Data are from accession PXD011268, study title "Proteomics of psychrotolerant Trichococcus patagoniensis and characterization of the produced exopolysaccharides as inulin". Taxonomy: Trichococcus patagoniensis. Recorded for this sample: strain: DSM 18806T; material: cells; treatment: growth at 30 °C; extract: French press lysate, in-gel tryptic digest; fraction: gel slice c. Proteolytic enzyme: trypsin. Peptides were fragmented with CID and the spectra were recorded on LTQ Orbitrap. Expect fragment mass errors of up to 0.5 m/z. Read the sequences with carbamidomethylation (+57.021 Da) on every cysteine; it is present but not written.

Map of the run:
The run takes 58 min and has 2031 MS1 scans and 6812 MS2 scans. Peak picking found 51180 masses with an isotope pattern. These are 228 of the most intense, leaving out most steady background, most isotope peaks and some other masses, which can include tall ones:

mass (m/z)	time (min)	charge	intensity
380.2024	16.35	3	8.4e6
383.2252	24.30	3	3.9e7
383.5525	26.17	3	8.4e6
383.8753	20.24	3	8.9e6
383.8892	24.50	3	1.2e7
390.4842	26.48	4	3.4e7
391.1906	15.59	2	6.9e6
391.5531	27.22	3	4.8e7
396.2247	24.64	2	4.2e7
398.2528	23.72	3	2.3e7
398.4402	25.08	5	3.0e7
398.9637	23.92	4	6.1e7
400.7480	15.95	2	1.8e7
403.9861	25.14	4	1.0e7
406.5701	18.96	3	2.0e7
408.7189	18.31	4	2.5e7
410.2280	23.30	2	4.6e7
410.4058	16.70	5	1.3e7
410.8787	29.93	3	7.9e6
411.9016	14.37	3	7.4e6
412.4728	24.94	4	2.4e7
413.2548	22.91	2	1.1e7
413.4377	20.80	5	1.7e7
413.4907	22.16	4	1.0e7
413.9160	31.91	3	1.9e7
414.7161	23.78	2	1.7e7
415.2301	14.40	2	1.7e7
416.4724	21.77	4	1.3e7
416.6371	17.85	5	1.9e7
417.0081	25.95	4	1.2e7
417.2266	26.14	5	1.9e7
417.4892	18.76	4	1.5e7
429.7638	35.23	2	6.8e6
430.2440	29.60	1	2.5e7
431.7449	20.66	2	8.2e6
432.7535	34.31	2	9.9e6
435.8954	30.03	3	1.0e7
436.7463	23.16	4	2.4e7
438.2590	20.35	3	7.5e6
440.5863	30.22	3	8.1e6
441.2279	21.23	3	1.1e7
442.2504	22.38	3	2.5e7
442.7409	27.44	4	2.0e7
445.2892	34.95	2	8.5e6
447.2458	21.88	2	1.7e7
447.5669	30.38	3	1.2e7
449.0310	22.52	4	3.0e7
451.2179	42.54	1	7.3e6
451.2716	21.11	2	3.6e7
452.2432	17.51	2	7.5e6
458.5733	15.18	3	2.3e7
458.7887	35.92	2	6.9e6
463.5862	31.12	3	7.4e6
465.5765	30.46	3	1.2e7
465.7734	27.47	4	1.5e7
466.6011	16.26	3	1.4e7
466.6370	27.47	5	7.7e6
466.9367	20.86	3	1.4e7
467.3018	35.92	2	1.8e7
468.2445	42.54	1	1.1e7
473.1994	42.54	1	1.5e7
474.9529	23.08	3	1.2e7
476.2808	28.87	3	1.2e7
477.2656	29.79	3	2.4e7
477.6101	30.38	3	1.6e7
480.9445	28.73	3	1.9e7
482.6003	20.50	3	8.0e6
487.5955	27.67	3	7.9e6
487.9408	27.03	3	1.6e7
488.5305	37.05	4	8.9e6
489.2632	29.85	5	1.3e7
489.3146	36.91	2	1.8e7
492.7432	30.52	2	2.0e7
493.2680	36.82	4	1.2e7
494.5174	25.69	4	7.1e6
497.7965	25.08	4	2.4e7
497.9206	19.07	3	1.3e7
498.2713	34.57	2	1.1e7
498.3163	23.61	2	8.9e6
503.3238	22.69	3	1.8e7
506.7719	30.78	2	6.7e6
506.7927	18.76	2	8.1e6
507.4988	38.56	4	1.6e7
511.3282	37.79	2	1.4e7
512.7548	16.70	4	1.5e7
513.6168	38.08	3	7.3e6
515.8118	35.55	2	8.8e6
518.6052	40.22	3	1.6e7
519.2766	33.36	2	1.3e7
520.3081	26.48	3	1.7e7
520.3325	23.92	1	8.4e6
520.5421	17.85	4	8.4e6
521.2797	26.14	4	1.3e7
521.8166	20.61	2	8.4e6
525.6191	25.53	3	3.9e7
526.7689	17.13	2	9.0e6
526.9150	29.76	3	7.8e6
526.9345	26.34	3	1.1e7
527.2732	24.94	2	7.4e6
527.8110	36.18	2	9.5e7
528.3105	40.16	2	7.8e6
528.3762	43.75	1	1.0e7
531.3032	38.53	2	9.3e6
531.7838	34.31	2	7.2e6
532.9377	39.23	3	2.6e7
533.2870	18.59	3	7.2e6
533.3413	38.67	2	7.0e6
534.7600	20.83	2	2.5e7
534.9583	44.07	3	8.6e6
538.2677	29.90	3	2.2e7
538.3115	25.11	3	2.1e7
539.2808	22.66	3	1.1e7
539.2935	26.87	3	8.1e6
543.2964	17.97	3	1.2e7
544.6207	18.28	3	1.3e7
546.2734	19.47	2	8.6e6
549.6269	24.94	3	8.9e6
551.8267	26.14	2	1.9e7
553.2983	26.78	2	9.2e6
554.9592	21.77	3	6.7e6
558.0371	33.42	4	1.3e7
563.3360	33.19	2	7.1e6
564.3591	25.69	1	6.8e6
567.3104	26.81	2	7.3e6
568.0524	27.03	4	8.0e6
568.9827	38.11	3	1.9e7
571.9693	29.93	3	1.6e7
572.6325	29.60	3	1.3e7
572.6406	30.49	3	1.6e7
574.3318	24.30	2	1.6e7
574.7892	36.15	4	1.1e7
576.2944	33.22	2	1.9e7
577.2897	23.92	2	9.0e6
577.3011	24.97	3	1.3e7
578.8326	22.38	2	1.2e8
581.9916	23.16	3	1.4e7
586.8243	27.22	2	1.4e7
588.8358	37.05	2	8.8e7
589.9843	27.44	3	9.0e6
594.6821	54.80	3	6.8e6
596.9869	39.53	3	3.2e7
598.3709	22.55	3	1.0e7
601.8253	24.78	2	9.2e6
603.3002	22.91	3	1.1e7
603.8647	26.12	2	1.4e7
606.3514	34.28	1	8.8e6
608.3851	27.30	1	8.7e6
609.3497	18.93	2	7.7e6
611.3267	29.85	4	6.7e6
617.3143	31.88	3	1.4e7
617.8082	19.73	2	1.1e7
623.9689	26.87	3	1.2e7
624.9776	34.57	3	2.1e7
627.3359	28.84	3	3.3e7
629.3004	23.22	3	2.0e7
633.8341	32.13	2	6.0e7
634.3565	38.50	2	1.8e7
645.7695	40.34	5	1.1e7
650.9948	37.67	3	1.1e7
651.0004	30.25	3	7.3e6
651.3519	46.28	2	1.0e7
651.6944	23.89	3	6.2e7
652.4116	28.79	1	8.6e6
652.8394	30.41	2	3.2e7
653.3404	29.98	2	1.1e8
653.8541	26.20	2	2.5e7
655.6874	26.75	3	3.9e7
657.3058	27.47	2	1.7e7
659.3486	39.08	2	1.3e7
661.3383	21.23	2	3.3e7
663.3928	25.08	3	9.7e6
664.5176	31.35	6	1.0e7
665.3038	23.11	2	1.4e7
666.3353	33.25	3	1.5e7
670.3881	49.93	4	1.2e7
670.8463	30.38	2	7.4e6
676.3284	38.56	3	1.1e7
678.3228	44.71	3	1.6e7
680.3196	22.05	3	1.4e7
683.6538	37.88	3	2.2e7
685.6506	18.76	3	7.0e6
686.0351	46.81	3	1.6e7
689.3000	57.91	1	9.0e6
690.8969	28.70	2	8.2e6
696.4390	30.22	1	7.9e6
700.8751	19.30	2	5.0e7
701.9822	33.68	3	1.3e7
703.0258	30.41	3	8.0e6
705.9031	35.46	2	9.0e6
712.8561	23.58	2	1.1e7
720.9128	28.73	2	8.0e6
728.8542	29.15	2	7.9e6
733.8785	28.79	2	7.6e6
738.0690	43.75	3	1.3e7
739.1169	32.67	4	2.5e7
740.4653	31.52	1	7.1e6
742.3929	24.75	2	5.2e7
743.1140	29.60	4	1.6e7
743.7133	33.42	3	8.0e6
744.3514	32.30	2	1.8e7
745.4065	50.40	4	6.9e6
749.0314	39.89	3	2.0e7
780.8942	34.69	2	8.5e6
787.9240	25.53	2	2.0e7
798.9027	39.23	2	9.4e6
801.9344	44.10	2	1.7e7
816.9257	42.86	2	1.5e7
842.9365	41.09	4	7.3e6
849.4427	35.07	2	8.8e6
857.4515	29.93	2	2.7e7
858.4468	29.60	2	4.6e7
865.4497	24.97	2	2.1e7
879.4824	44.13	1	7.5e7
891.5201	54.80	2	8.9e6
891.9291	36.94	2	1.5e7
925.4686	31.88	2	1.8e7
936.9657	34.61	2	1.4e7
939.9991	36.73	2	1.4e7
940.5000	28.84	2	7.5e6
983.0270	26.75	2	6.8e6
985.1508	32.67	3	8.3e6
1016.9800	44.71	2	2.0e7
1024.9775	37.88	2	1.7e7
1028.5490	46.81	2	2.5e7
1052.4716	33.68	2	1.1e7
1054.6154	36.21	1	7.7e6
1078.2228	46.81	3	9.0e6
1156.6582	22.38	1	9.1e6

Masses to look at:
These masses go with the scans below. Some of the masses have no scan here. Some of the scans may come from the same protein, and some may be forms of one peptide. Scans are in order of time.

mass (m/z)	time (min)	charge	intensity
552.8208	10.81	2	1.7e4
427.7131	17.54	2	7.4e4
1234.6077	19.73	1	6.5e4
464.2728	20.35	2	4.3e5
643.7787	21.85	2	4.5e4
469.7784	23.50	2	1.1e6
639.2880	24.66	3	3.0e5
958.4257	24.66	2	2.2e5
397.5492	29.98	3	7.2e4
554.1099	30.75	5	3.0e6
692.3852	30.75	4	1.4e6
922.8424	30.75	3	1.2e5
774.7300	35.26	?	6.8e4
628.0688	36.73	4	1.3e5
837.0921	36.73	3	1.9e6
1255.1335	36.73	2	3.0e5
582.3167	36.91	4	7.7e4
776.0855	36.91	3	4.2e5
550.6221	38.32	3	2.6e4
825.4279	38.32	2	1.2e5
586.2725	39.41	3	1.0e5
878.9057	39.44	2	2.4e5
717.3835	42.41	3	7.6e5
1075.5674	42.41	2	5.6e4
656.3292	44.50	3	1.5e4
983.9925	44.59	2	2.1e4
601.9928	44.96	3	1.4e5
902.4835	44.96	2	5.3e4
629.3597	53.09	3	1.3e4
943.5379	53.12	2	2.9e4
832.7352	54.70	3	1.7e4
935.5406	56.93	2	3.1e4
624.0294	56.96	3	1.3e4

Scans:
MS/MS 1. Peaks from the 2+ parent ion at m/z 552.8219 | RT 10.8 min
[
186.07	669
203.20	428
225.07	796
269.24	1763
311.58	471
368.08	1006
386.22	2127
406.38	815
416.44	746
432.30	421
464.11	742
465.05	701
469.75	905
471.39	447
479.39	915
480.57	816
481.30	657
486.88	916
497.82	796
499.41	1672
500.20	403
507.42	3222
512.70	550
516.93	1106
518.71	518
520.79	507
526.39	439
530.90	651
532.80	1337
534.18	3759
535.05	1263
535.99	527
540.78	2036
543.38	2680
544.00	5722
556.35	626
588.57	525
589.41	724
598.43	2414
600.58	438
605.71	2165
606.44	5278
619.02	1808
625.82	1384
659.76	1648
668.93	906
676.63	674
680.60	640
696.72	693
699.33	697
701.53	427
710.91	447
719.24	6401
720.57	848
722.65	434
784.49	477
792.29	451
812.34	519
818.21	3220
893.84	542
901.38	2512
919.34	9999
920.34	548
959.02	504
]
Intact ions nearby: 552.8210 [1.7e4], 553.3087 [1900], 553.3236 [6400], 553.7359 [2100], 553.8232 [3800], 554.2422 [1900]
Identified fragments: 406.38 is y4, 507.42 is y5, 606.44 is y6, 719.24 is y7, 818.21 is y8, 919.34 is y9, 186.07 is b2, 386.22 is b4, 499.41 is b5, 598.43 is b6, 699.33 is b7, 701.53 is y7-H2O, 269.24 is b3-H2O, 368.08 is b4-H2O, 481.30 is b5-H2O, 544.00 is parent-H2O++, 920.34 is y9 isotope
Putative IDs:
1) GKTVIVTGSSR	confident, 99%
From: 3-oxoacyl-[acyl-carrier-protein] reductase (C8U37_10975, A0A2T5IKF3)

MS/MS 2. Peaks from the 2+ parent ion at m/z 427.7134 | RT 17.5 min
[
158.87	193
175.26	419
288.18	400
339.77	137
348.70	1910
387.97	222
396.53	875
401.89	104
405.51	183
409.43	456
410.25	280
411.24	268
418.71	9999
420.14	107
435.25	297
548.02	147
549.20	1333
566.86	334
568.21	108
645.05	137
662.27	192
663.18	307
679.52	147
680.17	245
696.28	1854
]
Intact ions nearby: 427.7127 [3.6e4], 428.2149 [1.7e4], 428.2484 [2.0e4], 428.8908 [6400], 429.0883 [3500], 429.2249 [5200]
Identified fragments: 175.26 is y1, 435.25 is y3, 549.20 is y4, 696.28 is y5, 348.70 is y5++, 420.14 is b4, 680.17 is b6, 663.18 is b6-NH3, 418.71 is parent-H2O++
Putative IDs:
1) GTFNM[Oxidation]IR	confident, 99%
From: 3-oxoacyl-[acyl-carrier-protein] reductase (C8U37_10975, A0A2T5IKF3)

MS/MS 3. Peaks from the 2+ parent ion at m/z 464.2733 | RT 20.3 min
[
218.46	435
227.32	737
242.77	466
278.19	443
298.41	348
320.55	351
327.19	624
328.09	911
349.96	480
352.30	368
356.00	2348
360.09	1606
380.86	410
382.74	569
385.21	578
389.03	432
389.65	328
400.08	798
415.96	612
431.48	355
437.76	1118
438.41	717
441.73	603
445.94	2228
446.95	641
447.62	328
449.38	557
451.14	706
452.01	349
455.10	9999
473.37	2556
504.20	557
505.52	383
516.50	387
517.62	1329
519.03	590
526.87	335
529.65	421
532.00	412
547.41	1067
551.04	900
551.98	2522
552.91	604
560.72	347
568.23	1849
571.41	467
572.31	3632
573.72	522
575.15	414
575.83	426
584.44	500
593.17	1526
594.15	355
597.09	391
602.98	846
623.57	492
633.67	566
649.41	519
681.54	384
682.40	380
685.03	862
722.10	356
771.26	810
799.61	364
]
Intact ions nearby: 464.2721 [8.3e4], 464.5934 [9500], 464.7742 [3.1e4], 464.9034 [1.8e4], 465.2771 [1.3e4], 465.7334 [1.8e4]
Identified fragments: 360.09 is y3, 473.37 is y4, 572.31 is y5, 356.00 is b4, 568.23 is b6, 328.09 is a4
Putative IDs:
1) GANIVLNAR	confident, 99%
From: 3-oxoacyl-[acyl-carrier-protein] reductase (C8U37_10975, A0A2T5IKF3)

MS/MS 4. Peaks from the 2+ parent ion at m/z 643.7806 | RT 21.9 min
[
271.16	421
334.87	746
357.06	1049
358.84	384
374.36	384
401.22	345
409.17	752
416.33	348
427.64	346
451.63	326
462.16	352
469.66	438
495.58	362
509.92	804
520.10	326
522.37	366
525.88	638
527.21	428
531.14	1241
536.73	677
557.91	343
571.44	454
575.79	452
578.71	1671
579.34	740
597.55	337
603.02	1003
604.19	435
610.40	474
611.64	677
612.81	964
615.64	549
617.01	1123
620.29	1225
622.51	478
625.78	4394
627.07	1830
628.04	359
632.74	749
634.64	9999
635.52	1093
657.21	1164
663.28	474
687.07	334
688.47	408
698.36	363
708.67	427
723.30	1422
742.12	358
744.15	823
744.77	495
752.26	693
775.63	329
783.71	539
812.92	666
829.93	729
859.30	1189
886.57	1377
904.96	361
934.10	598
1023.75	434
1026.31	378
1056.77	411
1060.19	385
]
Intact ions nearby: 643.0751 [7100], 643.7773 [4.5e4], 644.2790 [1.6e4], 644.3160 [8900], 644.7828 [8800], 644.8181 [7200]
Identified fragments: 409.17 is y3, 509.92 is y4, 657.21 is y5, 744.15 is y6, 859.30 is y7, 531.14 is y9++, 634.64 is parent-H2O++
Putative IDs:
1) QPAMDSFTSM[Oxidation]R	probable, 90%
From: Amino acid ABC transporter substrate-binding protein (PAAT family) (C8U37_101212, A0A2T5IRC8)

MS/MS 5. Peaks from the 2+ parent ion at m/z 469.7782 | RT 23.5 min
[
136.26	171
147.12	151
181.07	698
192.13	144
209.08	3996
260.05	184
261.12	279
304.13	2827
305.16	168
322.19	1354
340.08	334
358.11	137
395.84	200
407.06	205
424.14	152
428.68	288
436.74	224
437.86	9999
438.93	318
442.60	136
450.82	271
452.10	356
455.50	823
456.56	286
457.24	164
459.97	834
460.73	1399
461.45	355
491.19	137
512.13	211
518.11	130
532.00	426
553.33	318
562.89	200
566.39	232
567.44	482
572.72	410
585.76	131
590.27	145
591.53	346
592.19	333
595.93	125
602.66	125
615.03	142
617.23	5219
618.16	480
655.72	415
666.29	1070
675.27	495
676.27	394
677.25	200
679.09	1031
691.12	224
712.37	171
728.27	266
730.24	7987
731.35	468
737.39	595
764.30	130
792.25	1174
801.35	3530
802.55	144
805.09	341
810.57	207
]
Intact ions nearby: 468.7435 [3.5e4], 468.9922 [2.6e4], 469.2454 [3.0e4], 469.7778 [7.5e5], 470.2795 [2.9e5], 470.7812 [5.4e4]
Identified fragments: 407.06 is y3, 617.23 is y5, 730.24 is y6, 801.35 is y7, 209.08 is b2, 322.19 is b3, 679.09 is b6, 792.25 is b7, 304.13 is b3-H2O, 181.07 is a2, 460.73 is parent-H2O++, 618.16 is y5 isotope, 731.35 is y6 isotope, 802.55 is y7 isotope
Putative IDs:
1) HALPLM[Oxidation]LK	confident, 99%
From: 3-oxoacyl-[acyl-carrier-protein] reductase (C8U37_10975, A0A2T5IKF3)

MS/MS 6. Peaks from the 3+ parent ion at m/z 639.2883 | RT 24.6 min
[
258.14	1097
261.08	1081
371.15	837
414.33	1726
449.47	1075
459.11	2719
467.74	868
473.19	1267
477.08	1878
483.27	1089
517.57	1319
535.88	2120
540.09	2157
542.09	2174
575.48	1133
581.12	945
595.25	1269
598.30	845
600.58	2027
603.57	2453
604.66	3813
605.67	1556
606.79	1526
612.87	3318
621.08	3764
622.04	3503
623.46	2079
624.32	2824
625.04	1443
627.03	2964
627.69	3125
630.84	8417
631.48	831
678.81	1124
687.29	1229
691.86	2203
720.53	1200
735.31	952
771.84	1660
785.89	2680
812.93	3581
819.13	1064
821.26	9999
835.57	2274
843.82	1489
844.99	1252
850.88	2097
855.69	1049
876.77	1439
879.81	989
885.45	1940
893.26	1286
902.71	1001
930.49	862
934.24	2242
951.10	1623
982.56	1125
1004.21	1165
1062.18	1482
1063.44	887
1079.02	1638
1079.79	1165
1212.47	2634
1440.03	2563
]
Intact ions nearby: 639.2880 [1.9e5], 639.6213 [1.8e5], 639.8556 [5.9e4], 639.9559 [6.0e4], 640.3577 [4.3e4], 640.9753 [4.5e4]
Identified fragments: 477.08 is y4, 982.56 is y8, 612.87 is y11++, 934.24 is b10, 467.74 is b10++, 1212.47 is b12, 720.53 is b14++, 785.89 is b15++, 821.26 is b16++, 885.45 is b17++, 687.29 is y6-NH3, 735.31 is a8, 258.14 is a3 or y2-NH3
Putative IDs:
1) IDGADGYANGYDVQMAQK	probable, 90%
From: Amino acid ABC transporter substrate-binding protein (PAAT family) (C8U37_101212, A0A2T5IRC8)

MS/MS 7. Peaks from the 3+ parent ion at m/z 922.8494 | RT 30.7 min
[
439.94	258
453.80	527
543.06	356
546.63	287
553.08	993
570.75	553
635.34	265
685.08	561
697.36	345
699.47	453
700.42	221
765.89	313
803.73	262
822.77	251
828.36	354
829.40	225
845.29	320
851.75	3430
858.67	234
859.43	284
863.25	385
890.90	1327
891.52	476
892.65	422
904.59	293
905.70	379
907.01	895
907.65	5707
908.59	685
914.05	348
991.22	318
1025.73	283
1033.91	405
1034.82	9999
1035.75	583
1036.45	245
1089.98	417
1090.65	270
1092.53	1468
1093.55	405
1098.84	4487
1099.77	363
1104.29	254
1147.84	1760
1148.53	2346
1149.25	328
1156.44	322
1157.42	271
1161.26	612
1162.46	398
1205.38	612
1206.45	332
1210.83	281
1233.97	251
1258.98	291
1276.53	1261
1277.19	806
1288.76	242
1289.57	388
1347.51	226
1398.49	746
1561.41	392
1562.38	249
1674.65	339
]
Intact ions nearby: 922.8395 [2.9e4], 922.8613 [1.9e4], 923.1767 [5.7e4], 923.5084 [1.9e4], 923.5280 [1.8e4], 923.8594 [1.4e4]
Identified fragments: 697.36 is y6, 907.65 is y8, 1092.53 is y10, 1034.82 is y19++, 1098.84 is y20++, 1148.53 is y21++, 1276.53 is y24++, 851.75 is y24+++, 699.47 is b7, 1156.44 is b12, 635.34 is b13++, 1104.29 is b21++, 1161.26 is b22++, 1210.83 is b23++, 890.90 is y16-NH3++, 553.08 is b6-H2O, 700.42 is b7 isotope, 908.59 is y8 isotope, 1093.55 is y10 isotope, 1157.42 is b12 isotope
Putative IDs:
1) TISGLVKPSSGEIEYLGKPIHNVATR	confident, 99%
From: Amino acid/amide ABC transporter ATP-binding protein 2 (HAAT family) (C8U37_106105, A0A2T5IMB4)

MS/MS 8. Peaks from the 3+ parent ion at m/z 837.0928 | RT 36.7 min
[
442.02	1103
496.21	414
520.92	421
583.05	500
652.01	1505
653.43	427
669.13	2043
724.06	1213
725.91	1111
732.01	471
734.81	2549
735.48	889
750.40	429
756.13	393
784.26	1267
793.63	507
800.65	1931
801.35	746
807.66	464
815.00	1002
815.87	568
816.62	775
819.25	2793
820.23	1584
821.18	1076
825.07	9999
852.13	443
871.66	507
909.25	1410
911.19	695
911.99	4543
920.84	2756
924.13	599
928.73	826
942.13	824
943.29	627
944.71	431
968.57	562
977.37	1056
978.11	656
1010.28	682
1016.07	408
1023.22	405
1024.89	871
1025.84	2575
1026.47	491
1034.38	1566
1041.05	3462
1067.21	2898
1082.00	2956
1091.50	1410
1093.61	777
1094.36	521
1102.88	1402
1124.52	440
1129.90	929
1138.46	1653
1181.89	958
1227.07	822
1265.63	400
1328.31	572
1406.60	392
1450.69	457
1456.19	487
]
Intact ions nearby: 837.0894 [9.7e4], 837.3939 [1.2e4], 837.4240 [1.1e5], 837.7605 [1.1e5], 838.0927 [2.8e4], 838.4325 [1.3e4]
Identified fragments: 724.06 is y7, 852.13 is y8, 909.25 is y9, 1010.28 is y10, 1124.52 is y11, 734.81 is y15++, 784.26 is y16++, 920.84 is y19++, 977.37 is y20++, 1034.38 is y21++, 1091.50 is y22++, 442.02 is b5, 669.13 is b7, 756.13 is b8, 942.13 is b10, 1328.31 is b14, 750.40 is b16++, 800.65 is b17++, 928.73 is b20++, 1067.21 is b22++, 1102.88 is b23++, 911.99 is y19-H2O++, 1082.00 is y22-H2O++, 1138.46 is b24++ or y23-H2O++, 1181.89 is b25++ or y24-H2O++, 943.29 is b10 isotope
Putative IDs:
1) AGSIINISSVVGETGNTGQANYAASK	confident, 99%
From: 3-oxoacyl-[acyl-carrier-protein] reductase (C8U37_10975, A0A2T5IKF3)

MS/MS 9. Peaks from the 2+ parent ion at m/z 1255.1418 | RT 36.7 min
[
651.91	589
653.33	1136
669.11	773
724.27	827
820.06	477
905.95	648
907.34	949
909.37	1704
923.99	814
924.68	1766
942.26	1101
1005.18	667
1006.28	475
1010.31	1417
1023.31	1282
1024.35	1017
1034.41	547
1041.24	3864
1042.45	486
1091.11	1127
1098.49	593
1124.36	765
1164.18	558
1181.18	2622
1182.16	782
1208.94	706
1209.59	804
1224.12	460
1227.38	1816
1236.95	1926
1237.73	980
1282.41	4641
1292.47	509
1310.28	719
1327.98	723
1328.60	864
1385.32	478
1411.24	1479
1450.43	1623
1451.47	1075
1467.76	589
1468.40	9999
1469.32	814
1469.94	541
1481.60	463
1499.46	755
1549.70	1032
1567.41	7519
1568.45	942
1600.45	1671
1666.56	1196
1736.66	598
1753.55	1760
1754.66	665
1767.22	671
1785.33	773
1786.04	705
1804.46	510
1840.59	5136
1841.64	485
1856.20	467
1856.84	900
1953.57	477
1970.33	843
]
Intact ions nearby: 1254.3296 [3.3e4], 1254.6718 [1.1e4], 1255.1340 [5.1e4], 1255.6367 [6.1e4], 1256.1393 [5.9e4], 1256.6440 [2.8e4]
The same neutral mass as scan 8, at another charge and at about the same time. Recurring here: that scan's b10, b14, y7, y9, y10, y11, y21++ and y22++.
Identified fragments: 653.33 is y6, 724.27 is y7, 909.37 is y9, 1010.31 is y10, 1124.36 is y11, 1181.18 is y12, 1282.41 is y13, 1411.24 is y14, 1468.40 is y15, 1567.41 is y16, 1666.56 is y17, 1753.55 is y18, 1840.59 is y19, 1034.41 is y21++, 1091.11 is y22++, 669.11 is b7, 942.26 is b10, 1041.24 is b11, 1098.49 is b12, 1227.38 is b13, 1328.60 is b14, 1385.32 is b15, 1499.46 is b16, 1600.45 is b17, 1856.84 is b20, 1164.18 is y12-NH3, 1450.43 is y15-H2O, 1736.66 is y18-NH3, 651.91 is b7-NH3, 1023.31 is b11-H2O, 1310.28 is b14-H2O, 1481.60 is b16-H2O, 1182.16 is y12 isotope, 1451.47 is y15-H2O isotope, 1469.32 is y15 isotope, 1568.45 is y16 isotope, 1754.66 is y18 isotope, 1841.64 is y19 isotope
Putative IDs:
1) AGSIINISSVVGETGNTGQANYAASK	confident, 99%
From: 3-oxoacyl-[acyl-carrier-protein] reductase (C8U37_10975, A0A2T5IKF3)

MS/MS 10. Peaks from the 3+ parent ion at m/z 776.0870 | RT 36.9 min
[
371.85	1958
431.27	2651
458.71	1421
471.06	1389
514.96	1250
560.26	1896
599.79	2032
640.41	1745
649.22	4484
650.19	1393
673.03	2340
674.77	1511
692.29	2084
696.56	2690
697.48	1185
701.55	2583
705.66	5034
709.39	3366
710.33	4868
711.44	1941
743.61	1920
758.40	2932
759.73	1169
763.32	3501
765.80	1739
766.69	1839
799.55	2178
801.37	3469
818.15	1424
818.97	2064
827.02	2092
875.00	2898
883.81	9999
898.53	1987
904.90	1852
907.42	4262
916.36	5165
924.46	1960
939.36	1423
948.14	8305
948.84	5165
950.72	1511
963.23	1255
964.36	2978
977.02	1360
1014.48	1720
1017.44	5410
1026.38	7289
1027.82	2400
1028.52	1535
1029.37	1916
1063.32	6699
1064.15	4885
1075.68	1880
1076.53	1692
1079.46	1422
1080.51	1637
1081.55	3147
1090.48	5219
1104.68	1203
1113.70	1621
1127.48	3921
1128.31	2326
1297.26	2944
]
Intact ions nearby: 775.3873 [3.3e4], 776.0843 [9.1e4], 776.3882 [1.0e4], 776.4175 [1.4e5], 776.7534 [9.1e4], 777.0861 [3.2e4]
Identified fragments: 431.27 is y4, 560.26 is y5, 801.37 is y7, 916.36 is y8, 458.71 is y8++, 1029.37 is y9, 674.77 is y12++, 743.61 is y13++, 907.42 is y16++, 964.36 is y17++, 1028.52 is y18++, 1063.32 is y19++, 709.39 is y19+++, 599.79 is b11++, 649.22 is b12++, 705.66 is b13++, 763.32 is b14++, 883.81 is b16++, 948.84 is b17++, 977.02 is b18++, 1026.38 is b19++, 1090.48 is b20++, 710.33 is b7-H2O, 640.41 is b12-H2O++, 875.00 is b16-H2O++, 1017.44 is b19-H2O++, 1081.55 is b20-H2O++, 898.53 is y16-H2O++ or y8-H2O, 711.44 is b7-H2O isotope
Putative IDs:
1) VTAQLNTLHYGVIDQIEGVQK	confident, 99%
From: Amino acid ABC transporter substrate-binding protein (PAAT family) (C8U37_101212, A0A2T5IRC8)

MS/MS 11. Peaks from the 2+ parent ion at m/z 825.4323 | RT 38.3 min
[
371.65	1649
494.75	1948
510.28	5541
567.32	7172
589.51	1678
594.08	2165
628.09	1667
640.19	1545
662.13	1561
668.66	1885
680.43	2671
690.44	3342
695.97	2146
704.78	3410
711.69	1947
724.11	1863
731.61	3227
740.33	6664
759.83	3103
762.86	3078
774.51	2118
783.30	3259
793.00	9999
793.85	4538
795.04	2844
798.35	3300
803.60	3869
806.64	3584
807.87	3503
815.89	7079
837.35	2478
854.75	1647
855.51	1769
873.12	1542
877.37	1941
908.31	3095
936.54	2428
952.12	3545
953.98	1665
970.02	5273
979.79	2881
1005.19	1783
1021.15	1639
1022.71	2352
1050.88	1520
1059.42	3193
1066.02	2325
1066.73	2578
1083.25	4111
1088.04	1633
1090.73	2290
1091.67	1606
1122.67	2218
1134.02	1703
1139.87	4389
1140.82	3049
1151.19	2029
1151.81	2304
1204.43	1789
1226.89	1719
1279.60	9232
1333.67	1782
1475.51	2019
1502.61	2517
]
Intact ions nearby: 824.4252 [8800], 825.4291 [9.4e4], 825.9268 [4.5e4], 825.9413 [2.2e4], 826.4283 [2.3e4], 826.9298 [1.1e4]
Identified fragments: 510.28 is y4, 567.32 is y5, 680.43 is y6, 908.31 is y8, 1022.71 is y9, 1279.60 is y11, 740.33 is y13++, 628.09 is b6, 855.51 is b8, 837.35 is b8-H2O, 1122.67 is b11-H2O
Putative IDs:
1) GLTVQENLDLGSFTR	confident, 99%
From: Amino acid/amide ABC transporter ATP-binding protein 2 (HAAT family) (C8U37_106105, A0A2T5IMB4)

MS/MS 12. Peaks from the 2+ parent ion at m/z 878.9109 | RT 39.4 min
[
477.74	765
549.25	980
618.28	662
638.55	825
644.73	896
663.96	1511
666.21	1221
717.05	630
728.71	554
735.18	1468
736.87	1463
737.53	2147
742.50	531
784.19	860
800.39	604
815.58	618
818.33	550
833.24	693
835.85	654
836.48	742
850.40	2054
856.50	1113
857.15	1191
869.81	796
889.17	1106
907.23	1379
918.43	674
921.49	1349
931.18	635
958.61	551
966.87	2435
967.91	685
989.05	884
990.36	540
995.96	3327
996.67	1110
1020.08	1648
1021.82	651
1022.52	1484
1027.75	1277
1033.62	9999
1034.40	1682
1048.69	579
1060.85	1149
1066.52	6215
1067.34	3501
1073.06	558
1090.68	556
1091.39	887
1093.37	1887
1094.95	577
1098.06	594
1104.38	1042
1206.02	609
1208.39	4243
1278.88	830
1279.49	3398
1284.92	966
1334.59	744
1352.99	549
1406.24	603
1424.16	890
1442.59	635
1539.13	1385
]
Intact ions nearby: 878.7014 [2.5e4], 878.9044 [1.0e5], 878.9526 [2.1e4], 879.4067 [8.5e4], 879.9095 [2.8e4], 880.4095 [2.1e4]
Identified fragments: 666.21 is y6, 850.40 is y8, 921.49 is y9, 1022.52 is y10, 1093.37 is y11, 1208.39 is y12, 1279.49 is y13, 1442.59 is y14, 549.25 is b6, 663.96 is b7, 735.18 is b8, 907.23 is b10, 1091.39 is b12, 833.24 is y8-NH3, 717.05 is b8-H2O, 818.33 is b9-H2O, 889.17 is b10-H2O, 869.81 is parent-H2O++
Putative IDs:
1) ADGAYADATALADFADAK	confident, 99%
From: Amino acid ABC transporter substrate-binding protein (PAAT family) (C8U37_101212, A0A2T5IRC8)

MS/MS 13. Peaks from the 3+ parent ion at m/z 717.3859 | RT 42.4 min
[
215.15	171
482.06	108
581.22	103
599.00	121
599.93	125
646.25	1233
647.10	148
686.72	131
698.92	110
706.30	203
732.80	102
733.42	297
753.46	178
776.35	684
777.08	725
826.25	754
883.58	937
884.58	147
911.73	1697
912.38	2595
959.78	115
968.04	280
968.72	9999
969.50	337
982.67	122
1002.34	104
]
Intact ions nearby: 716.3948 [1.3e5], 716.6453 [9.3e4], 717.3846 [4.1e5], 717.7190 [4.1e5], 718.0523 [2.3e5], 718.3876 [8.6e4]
Identified fragments: 776.35 is y14++, 826.25 is y15++, 883.58 is y16++, 912.38 is y17++, 968.72 is y18++, 646.25 is y18+++
Putative IDs:
1) TLLGDVSDFQTAKEIVSQAK	probable, 90%
From: 3-oxoacyl-[acyl-carrier-protein] reductase (C8U37_10975, A0A2T5IKF3)

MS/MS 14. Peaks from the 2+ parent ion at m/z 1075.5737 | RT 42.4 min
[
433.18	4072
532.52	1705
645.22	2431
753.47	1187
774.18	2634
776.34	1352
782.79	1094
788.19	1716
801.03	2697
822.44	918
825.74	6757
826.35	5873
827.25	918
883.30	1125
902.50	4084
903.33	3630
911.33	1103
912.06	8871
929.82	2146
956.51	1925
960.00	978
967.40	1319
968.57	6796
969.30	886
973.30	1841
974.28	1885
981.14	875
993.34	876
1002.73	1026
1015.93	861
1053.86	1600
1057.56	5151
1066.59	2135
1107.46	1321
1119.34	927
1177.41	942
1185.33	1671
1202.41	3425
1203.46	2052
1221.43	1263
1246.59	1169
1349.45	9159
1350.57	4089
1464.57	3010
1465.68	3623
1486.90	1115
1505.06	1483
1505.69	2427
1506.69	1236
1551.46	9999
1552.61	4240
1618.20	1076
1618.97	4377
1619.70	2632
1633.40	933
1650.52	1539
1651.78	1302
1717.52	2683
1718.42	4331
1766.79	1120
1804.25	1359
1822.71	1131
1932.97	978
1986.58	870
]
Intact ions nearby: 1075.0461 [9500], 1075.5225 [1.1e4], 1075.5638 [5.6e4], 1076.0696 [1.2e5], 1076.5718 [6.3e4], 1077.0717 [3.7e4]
The same neutral mass as scan 13, at another charge and at about the same time. Shared peaks include that scan's y14++, y16++, y17++ and y18++.
Identified fragments: 433.18 is y4, 645.22 is y6, 774.18 is y7, 902.50 is y8, 973.30 is y9, 1202.41 is y11, 1349.45 is y12, 1464.57 is y13, 1551.46 is y14, 776.34 is y14++, 1650.52 is y15, 825.74 is y15++, 883.30 is y16++, 1822.71 is y17, 912.06 is y17++, 968.57 is y18++, 801.03 is b8, 1177.41 is b11, 1505.69 is b14, 753.47 is b14++, 1717.52 is b16, 1932.97 is b18, 1066.59 is parent-H2O++, 1203.46 is y11 isotope, 1350.57 is y12 isotope, 1506.69 is b14 isotope, 1552.61 is y14 isotope
Putative IDs:
1) TLLGDVSDFQTAKEIVSQAK	confident, 99%
From: 3-oxoacyl-[acyl-carrier-protein] reductase (C8U37_10975, A0A2T5IKF3)

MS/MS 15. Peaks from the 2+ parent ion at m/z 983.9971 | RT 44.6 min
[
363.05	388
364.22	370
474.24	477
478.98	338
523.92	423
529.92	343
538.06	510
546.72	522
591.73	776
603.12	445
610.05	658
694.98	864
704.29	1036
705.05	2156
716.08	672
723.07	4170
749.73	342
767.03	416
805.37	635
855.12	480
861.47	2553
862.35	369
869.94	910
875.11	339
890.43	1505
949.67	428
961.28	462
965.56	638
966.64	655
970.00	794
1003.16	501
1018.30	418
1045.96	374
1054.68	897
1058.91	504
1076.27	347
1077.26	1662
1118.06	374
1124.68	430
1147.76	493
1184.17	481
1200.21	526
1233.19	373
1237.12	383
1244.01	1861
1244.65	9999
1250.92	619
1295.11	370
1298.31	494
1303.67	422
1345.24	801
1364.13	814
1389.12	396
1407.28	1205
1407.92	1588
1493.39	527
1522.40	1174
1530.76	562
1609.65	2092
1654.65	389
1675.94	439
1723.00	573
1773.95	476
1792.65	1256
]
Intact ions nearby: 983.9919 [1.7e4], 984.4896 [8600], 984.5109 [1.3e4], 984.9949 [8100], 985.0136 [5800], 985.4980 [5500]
Identified fragments: 474.24 is y4, 603.12 is y5, 716.08 is y6, 890.43 is y8, 961.28 is y9, 1018.30 is y10, 1244.65 is y12, 1407.28 is y13, 704.29 is y13++, 1522.40 is y14, 1609.65 is y15, 805.37 is y15++, 723.07 is b6, 1077.26 is b10, 1493.39 is b14, 1792.65 is b17, 705.05 is b6-H2O, 694.98 is a6 or y13-H2O++
Putative IDs:
1) MILSDYPEGASSLESLVR	confident, 99%
From: Small ribosomal subunit biogenesis GTPase RsgA (rsgA, A0A2T5IRG3)

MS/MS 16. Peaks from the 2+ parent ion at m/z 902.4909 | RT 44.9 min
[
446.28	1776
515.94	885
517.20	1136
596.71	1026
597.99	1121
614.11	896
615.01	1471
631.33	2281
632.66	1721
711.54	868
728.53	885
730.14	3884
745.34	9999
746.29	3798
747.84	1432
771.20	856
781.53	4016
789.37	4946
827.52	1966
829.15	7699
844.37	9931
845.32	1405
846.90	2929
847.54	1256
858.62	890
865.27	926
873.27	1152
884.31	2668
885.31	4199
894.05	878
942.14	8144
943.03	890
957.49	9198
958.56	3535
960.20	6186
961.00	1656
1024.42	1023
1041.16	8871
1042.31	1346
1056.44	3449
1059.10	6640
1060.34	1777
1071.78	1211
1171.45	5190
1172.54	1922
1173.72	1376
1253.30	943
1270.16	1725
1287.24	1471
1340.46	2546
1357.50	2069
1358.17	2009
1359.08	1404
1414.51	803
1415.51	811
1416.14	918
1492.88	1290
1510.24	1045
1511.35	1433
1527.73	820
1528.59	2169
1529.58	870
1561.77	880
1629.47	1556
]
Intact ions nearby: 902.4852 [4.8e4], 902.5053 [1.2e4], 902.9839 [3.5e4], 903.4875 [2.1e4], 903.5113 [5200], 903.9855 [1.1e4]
Identified fragments: 446.28 is y4, 517.20 is y5, 631.33 is y6, 745.34 is y7, 844.37 is y8, 957.49 is y9, 1056.44 is y10, 1171.45 is y11, 1357.50 is y13, 1414.51 is y14, 1561.77 is y15, 781.53 is y15++, 960.20 is b9, 1415.51 is b14, 1528.59 is b15, 614.11 is y6-NH3, 515.94 is b5-H2O, 615.01 is b6-H2O, 730.14 is b7-H2O, 1340.46 is b13-H2O or y13-NH3, 746.29 is y7 isotope, 845.32 is y8 isotope, 958.56 is y9 isotope, 1172.54 is y11 isotope, 1529.58 is b15 isotope
Putative IDs:
1) ELFGSVDVLVNNAGITR	confident, 99%
From: 3-oxoacyl-[acyl-carrier-protein] reductase (C8U37_10975, A0A2T5IKF3)

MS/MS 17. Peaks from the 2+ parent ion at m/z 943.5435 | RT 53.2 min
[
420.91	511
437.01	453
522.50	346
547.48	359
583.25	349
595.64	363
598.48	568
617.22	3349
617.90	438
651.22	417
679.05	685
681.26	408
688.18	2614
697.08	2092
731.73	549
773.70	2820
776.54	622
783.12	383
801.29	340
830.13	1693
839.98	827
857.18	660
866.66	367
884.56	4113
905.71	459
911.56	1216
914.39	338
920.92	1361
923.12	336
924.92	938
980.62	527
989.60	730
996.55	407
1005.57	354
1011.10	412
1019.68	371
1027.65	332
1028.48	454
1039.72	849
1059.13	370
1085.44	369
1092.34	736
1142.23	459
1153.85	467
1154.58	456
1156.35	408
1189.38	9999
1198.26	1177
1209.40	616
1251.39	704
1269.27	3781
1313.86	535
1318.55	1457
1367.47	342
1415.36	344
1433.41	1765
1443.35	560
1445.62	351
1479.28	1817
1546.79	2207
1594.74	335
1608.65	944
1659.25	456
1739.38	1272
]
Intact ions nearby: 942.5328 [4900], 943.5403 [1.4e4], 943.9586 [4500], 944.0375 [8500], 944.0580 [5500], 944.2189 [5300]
Identified fragments: 617.22 is y5, 688.18 is y6, 801.29 is y7, 1092.34 is y10, 1189.38 is y11, 1318.55 is y12, 1433.41 is y13, 1546.79 is y14, 773.70 is y14++, 830.13 is y15++, 697.08 is b6, 1085.44 is b10, 1198.26 is b11, 1269.27 is b12, 1415.36 is y13-H2O, 679.05 is b6-H2O, 1251.39 is b12-H2O, 1608.65 is b15-H2O
Putative IDs:
1) LLLLDEPSM[Oxidation]GLAPIFIK	confident, 99%
From: Amino acid/amide ABC transporter ATP-binding protein 2 (HAAT family) (C8U37_106105, A0A2T5IMB4)

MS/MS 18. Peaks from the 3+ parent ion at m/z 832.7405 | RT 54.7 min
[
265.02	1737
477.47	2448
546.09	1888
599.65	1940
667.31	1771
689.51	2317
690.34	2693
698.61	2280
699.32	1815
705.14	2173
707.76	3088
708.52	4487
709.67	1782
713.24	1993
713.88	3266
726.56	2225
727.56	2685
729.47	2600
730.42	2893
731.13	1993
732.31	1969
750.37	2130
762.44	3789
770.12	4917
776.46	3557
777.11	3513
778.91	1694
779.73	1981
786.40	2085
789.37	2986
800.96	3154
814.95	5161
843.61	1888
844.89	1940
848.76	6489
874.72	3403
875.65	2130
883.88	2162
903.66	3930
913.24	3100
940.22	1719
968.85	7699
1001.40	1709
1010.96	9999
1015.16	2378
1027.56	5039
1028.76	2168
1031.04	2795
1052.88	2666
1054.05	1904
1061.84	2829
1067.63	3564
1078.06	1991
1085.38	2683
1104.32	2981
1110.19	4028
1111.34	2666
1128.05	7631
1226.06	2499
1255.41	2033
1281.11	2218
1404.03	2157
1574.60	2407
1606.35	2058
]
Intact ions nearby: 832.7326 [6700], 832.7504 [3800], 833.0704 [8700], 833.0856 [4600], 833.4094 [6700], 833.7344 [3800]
Identified fragments: 690.34 is y6, 848.76 is y15++, 883.88 is y16++, 546.09 is b5, 730.42 is b7, 1574.60 is b15, 903.66 is b17++, 1010.96 is b19++, 1067.63 is b20++, 713.24 is b7-NH3, 778.91 is b15-H2O++
Putative IDs:
1) GITCNAIAPGFIETEMTDVLSEK	probable, 90%
From: 3-oxoacyl-[acyl-carrier-protein] reductase (C8U37_10975, A0A2T5IKF3)

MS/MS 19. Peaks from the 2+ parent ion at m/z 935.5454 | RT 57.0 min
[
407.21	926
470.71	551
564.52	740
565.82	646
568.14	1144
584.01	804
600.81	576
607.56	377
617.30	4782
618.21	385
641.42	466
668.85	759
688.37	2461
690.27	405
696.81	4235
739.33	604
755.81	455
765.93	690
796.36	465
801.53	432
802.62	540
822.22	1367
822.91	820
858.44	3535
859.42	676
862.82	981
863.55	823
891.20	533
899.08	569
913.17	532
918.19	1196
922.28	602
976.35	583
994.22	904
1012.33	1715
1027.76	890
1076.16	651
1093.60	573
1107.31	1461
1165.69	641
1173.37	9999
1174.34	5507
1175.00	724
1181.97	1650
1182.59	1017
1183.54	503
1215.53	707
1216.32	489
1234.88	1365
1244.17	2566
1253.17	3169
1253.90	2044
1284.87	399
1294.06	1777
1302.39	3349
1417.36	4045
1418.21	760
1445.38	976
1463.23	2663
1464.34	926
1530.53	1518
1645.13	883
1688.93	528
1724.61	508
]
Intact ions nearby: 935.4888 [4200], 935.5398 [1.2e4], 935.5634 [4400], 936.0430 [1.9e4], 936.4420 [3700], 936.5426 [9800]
Relative to scan 17, the neutral mass is about 16.00 Da lighter. The peaks in common include that scan's y5, y6 and y7. Moved by the same mass: scan 17's b11 to 1182.59, y11 to 1173.37, y12 to 1302.39, y13 to 1417.36, y14 to 1530.53.
Identified fragments: 407.21 is y3, 617.30 is y5, 688.37 is y6, 801.53 is y7, 858.44 is y8, 1173.37 is y11, 1302.39 is y12, 1417.36 is y13, 1530.53 is y14, 765.93 is y14++, 822.22 is y15++, 568.14 is b5, 1012.33 is b9, 1182.59 is b11, 994.22 is b9-H2O, 618.21 is y5 isotope, 859.42 is y8 isotope, 1174.34 is y11 isotope, 1183.54 is b11 isotope, 1418.21 is y13 isotope
Putative IDs:
1) LLLLDEPSMGLAPIFIK	confident, 99%
From: Amino acid/amide ABC transporter ATP-binding protein 2 (HAAT family) (C8U37_106105, A0A2T5IMB4)

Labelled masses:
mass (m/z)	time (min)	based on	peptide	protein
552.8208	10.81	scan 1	GKTVIVTGSSR	3-oxoacyl-[acyl-carrier-protein] reductase (A0A2T5IKF3)
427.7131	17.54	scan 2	GTFNM[Oxidation]IR	3-oxoacyl-[acyl-carrier-protein] reductase (A0A2T5IKF3)
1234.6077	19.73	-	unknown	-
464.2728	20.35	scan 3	GANIVLNAR	3-oxoacyl-[acyl-carrier-protein] reductase (A0A2T5IKF3)
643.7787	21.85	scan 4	QPAMDSFTSM[Oxidation]R	Amino acid ABC transporter substrate-binding protein (PAAT family) (A0A2T5IRC8)
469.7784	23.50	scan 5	HALPLM[Oxidation]LK	3-oxoacyl-[acyl-carrier-protein] reductase (A0A2T5IKF3)
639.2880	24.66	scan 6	IDGADGYANGYDVQMAQK	Amino acid ABC transporter substrate-binding protein (PAAT family) (A0A2T5IRC8)
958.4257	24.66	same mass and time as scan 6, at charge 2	IDGADGYANGYDVQMAQK	Amino acid ABC transporter substrate-binding protein (PAAT family) (A0A2T5IRC8)
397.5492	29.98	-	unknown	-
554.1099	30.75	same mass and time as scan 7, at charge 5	TISGLVKPSSGEIEYLGKPIHNVATR	Amino acid/amide ABC transporter ATP-binding protein 2 (HAAT family) (A0A2T5IMB4)
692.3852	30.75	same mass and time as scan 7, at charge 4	TISGLVKPSSGEIEYLGKPIHNVATR	Amino acid/amide ABC transporter ATP-binding protein 2 (HAAT family) (A0A2T5IMB4)
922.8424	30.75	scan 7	TISGLVKPSSGEIEYLGKPIHNVATR	Amino acid/amide ABC transporter ATP-binding protein 2 (HAAT family) (A0A2T5IMB4)
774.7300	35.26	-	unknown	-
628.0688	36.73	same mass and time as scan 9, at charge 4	AGSIINISSVVGETGNTGQANYAASK	3-oxoacyl-[acyl-carrier-protein] reductase (A0A2T5IKF3)
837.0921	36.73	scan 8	AGSIINISSVVGETGNTGQANYAASK	3-oxoacyl-[acyl-carrier-protein] reductase (A0A2T5IKF3)
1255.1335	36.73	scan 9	AGSIINISSVVGETGNTGQANYAASK	3-oxoacyl-[acyl-carrier-protein] reductase (A0A2T5IKF3)
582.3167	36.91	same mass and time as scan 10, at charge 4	VTAQLNTLHYGVIDQIEGVQK	Amino acid ABC transporter substrate-binding protein (PAAT family) (A0A2T5IRC8)
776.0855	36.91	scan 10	VTAQLNTLHYGVIDQIEGVQK	Amino acid ABC transporter substrate-binding protein (PAAT family) (A0A2T5IRC8)
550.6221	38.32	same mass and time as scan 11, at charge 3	GLTVQENLDLGSFTR	Amino acid/amide ABC transporter ATP-binding protein 2 (HAAT family) (A0A2T5IMB4)
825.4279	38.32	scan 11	GLTVQENLDLGSFTR	Amino acid/amide ABC transporter ATP-binding protein 2 (HAAT family) (A0A2T5IMB4)
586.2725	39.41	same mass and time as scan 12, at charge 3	ADGAYADATALADFADAK	Amino acid ABC transporter substrate-binding protein (PAAT family) (A0A2T5IRC8)
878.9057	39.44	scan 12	ADGAYADATALADFADAK	Amino acid ABC transporter substrate-binding protein (PAAT family) (A0A2T5IRC8)
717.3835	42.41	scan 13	TLLGDVSDFQTAKEIVSQAK	3-oxoacyl-[acyl-carrier-protein] reductase (A0A2T5IKF3)
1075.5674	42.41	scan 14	TLLGDVSDFQTAKEIVSQAK	3-oxoacyl-[acyl-carrier-protein] reductase (A0A2T5IKF3)
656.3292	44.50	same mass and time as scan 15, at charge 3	MILSDYPEGASSLESLVR	rsgA
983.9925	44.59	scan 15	MILSDYPEGASSLESLVR	rsgA
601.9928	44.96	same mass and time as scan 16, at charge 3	ELFGSVDVLVNNAGITR	3-oxoacyl-[acyl-carrier-protein] reductase (A0A2T5IKF3)
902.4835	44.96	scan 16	ELFGSVDVLVNNAGITR	3-oxoacyl-[acyl-carrier-protein] reductase (A0A2T5IKF3)
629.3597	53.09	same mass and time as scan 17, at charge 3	LLLLDEPSM[Oxidation]GLAPIFIK	Amino acid/amide ABC transporter ATP-binding protein 2 (HAAT family) (A0A2T5IMB4)
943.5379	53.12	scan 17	LLLLDEPSM[Oxidation]GLAPIFIK	Amino acid/amide ABC transporter ATP-binding protein 2 (HAAT family) (A0A2T5IMB4)
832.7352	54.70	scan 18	GITCNAIAPGFIETEMTDVLSEK	3-oxoacyl-[acyl-carrier-protein] reductase (A0A2T5IKF3)
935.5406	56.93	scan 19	LLLLDEPSMGLAPIFIK	Amino acid/amide ABC transporter ATP-binding protein 2 (HAAT family) (A0A2T5IMB4)
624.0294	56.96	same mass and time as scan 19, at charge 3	LLLLDEPSMGLAPIFIK	Amino acid/amide ABC transporter ATP-binding protein 2 (HAAT family) (A0A2T5IMB4)

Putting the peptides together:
- Scans 1, 2, 3, 5, 8, 9, 13, 14, 16 and 18: 8 peptides of 3-oxoacyl-[acyl-carrier-protein] reductase (C8U37_10975, A0A2T5IKF3). These scans cover residues 5-15, 29-37, 57-93, 115-129, 132-157 and 175-197 of its 243 residues.
- Scans 4, 6, 10 and 12: 4 peptides of Amino acid ABC transporter substrate-binding protein (PAAT family) (C8U37_101212, A0A2T5IRC8). These scans cover residues 67-84 and 146-195 of its 284 residues.
- Scans 7, 11, 17 and 19: 3 peptides of Amino acid/amide ABC transporter ATP-binding protein 2 (HAAT family) (C8U37_106105, A0A2T5IMB4). These scans cover residues 46-71, 90-104 and 155-171 of its 234 residues.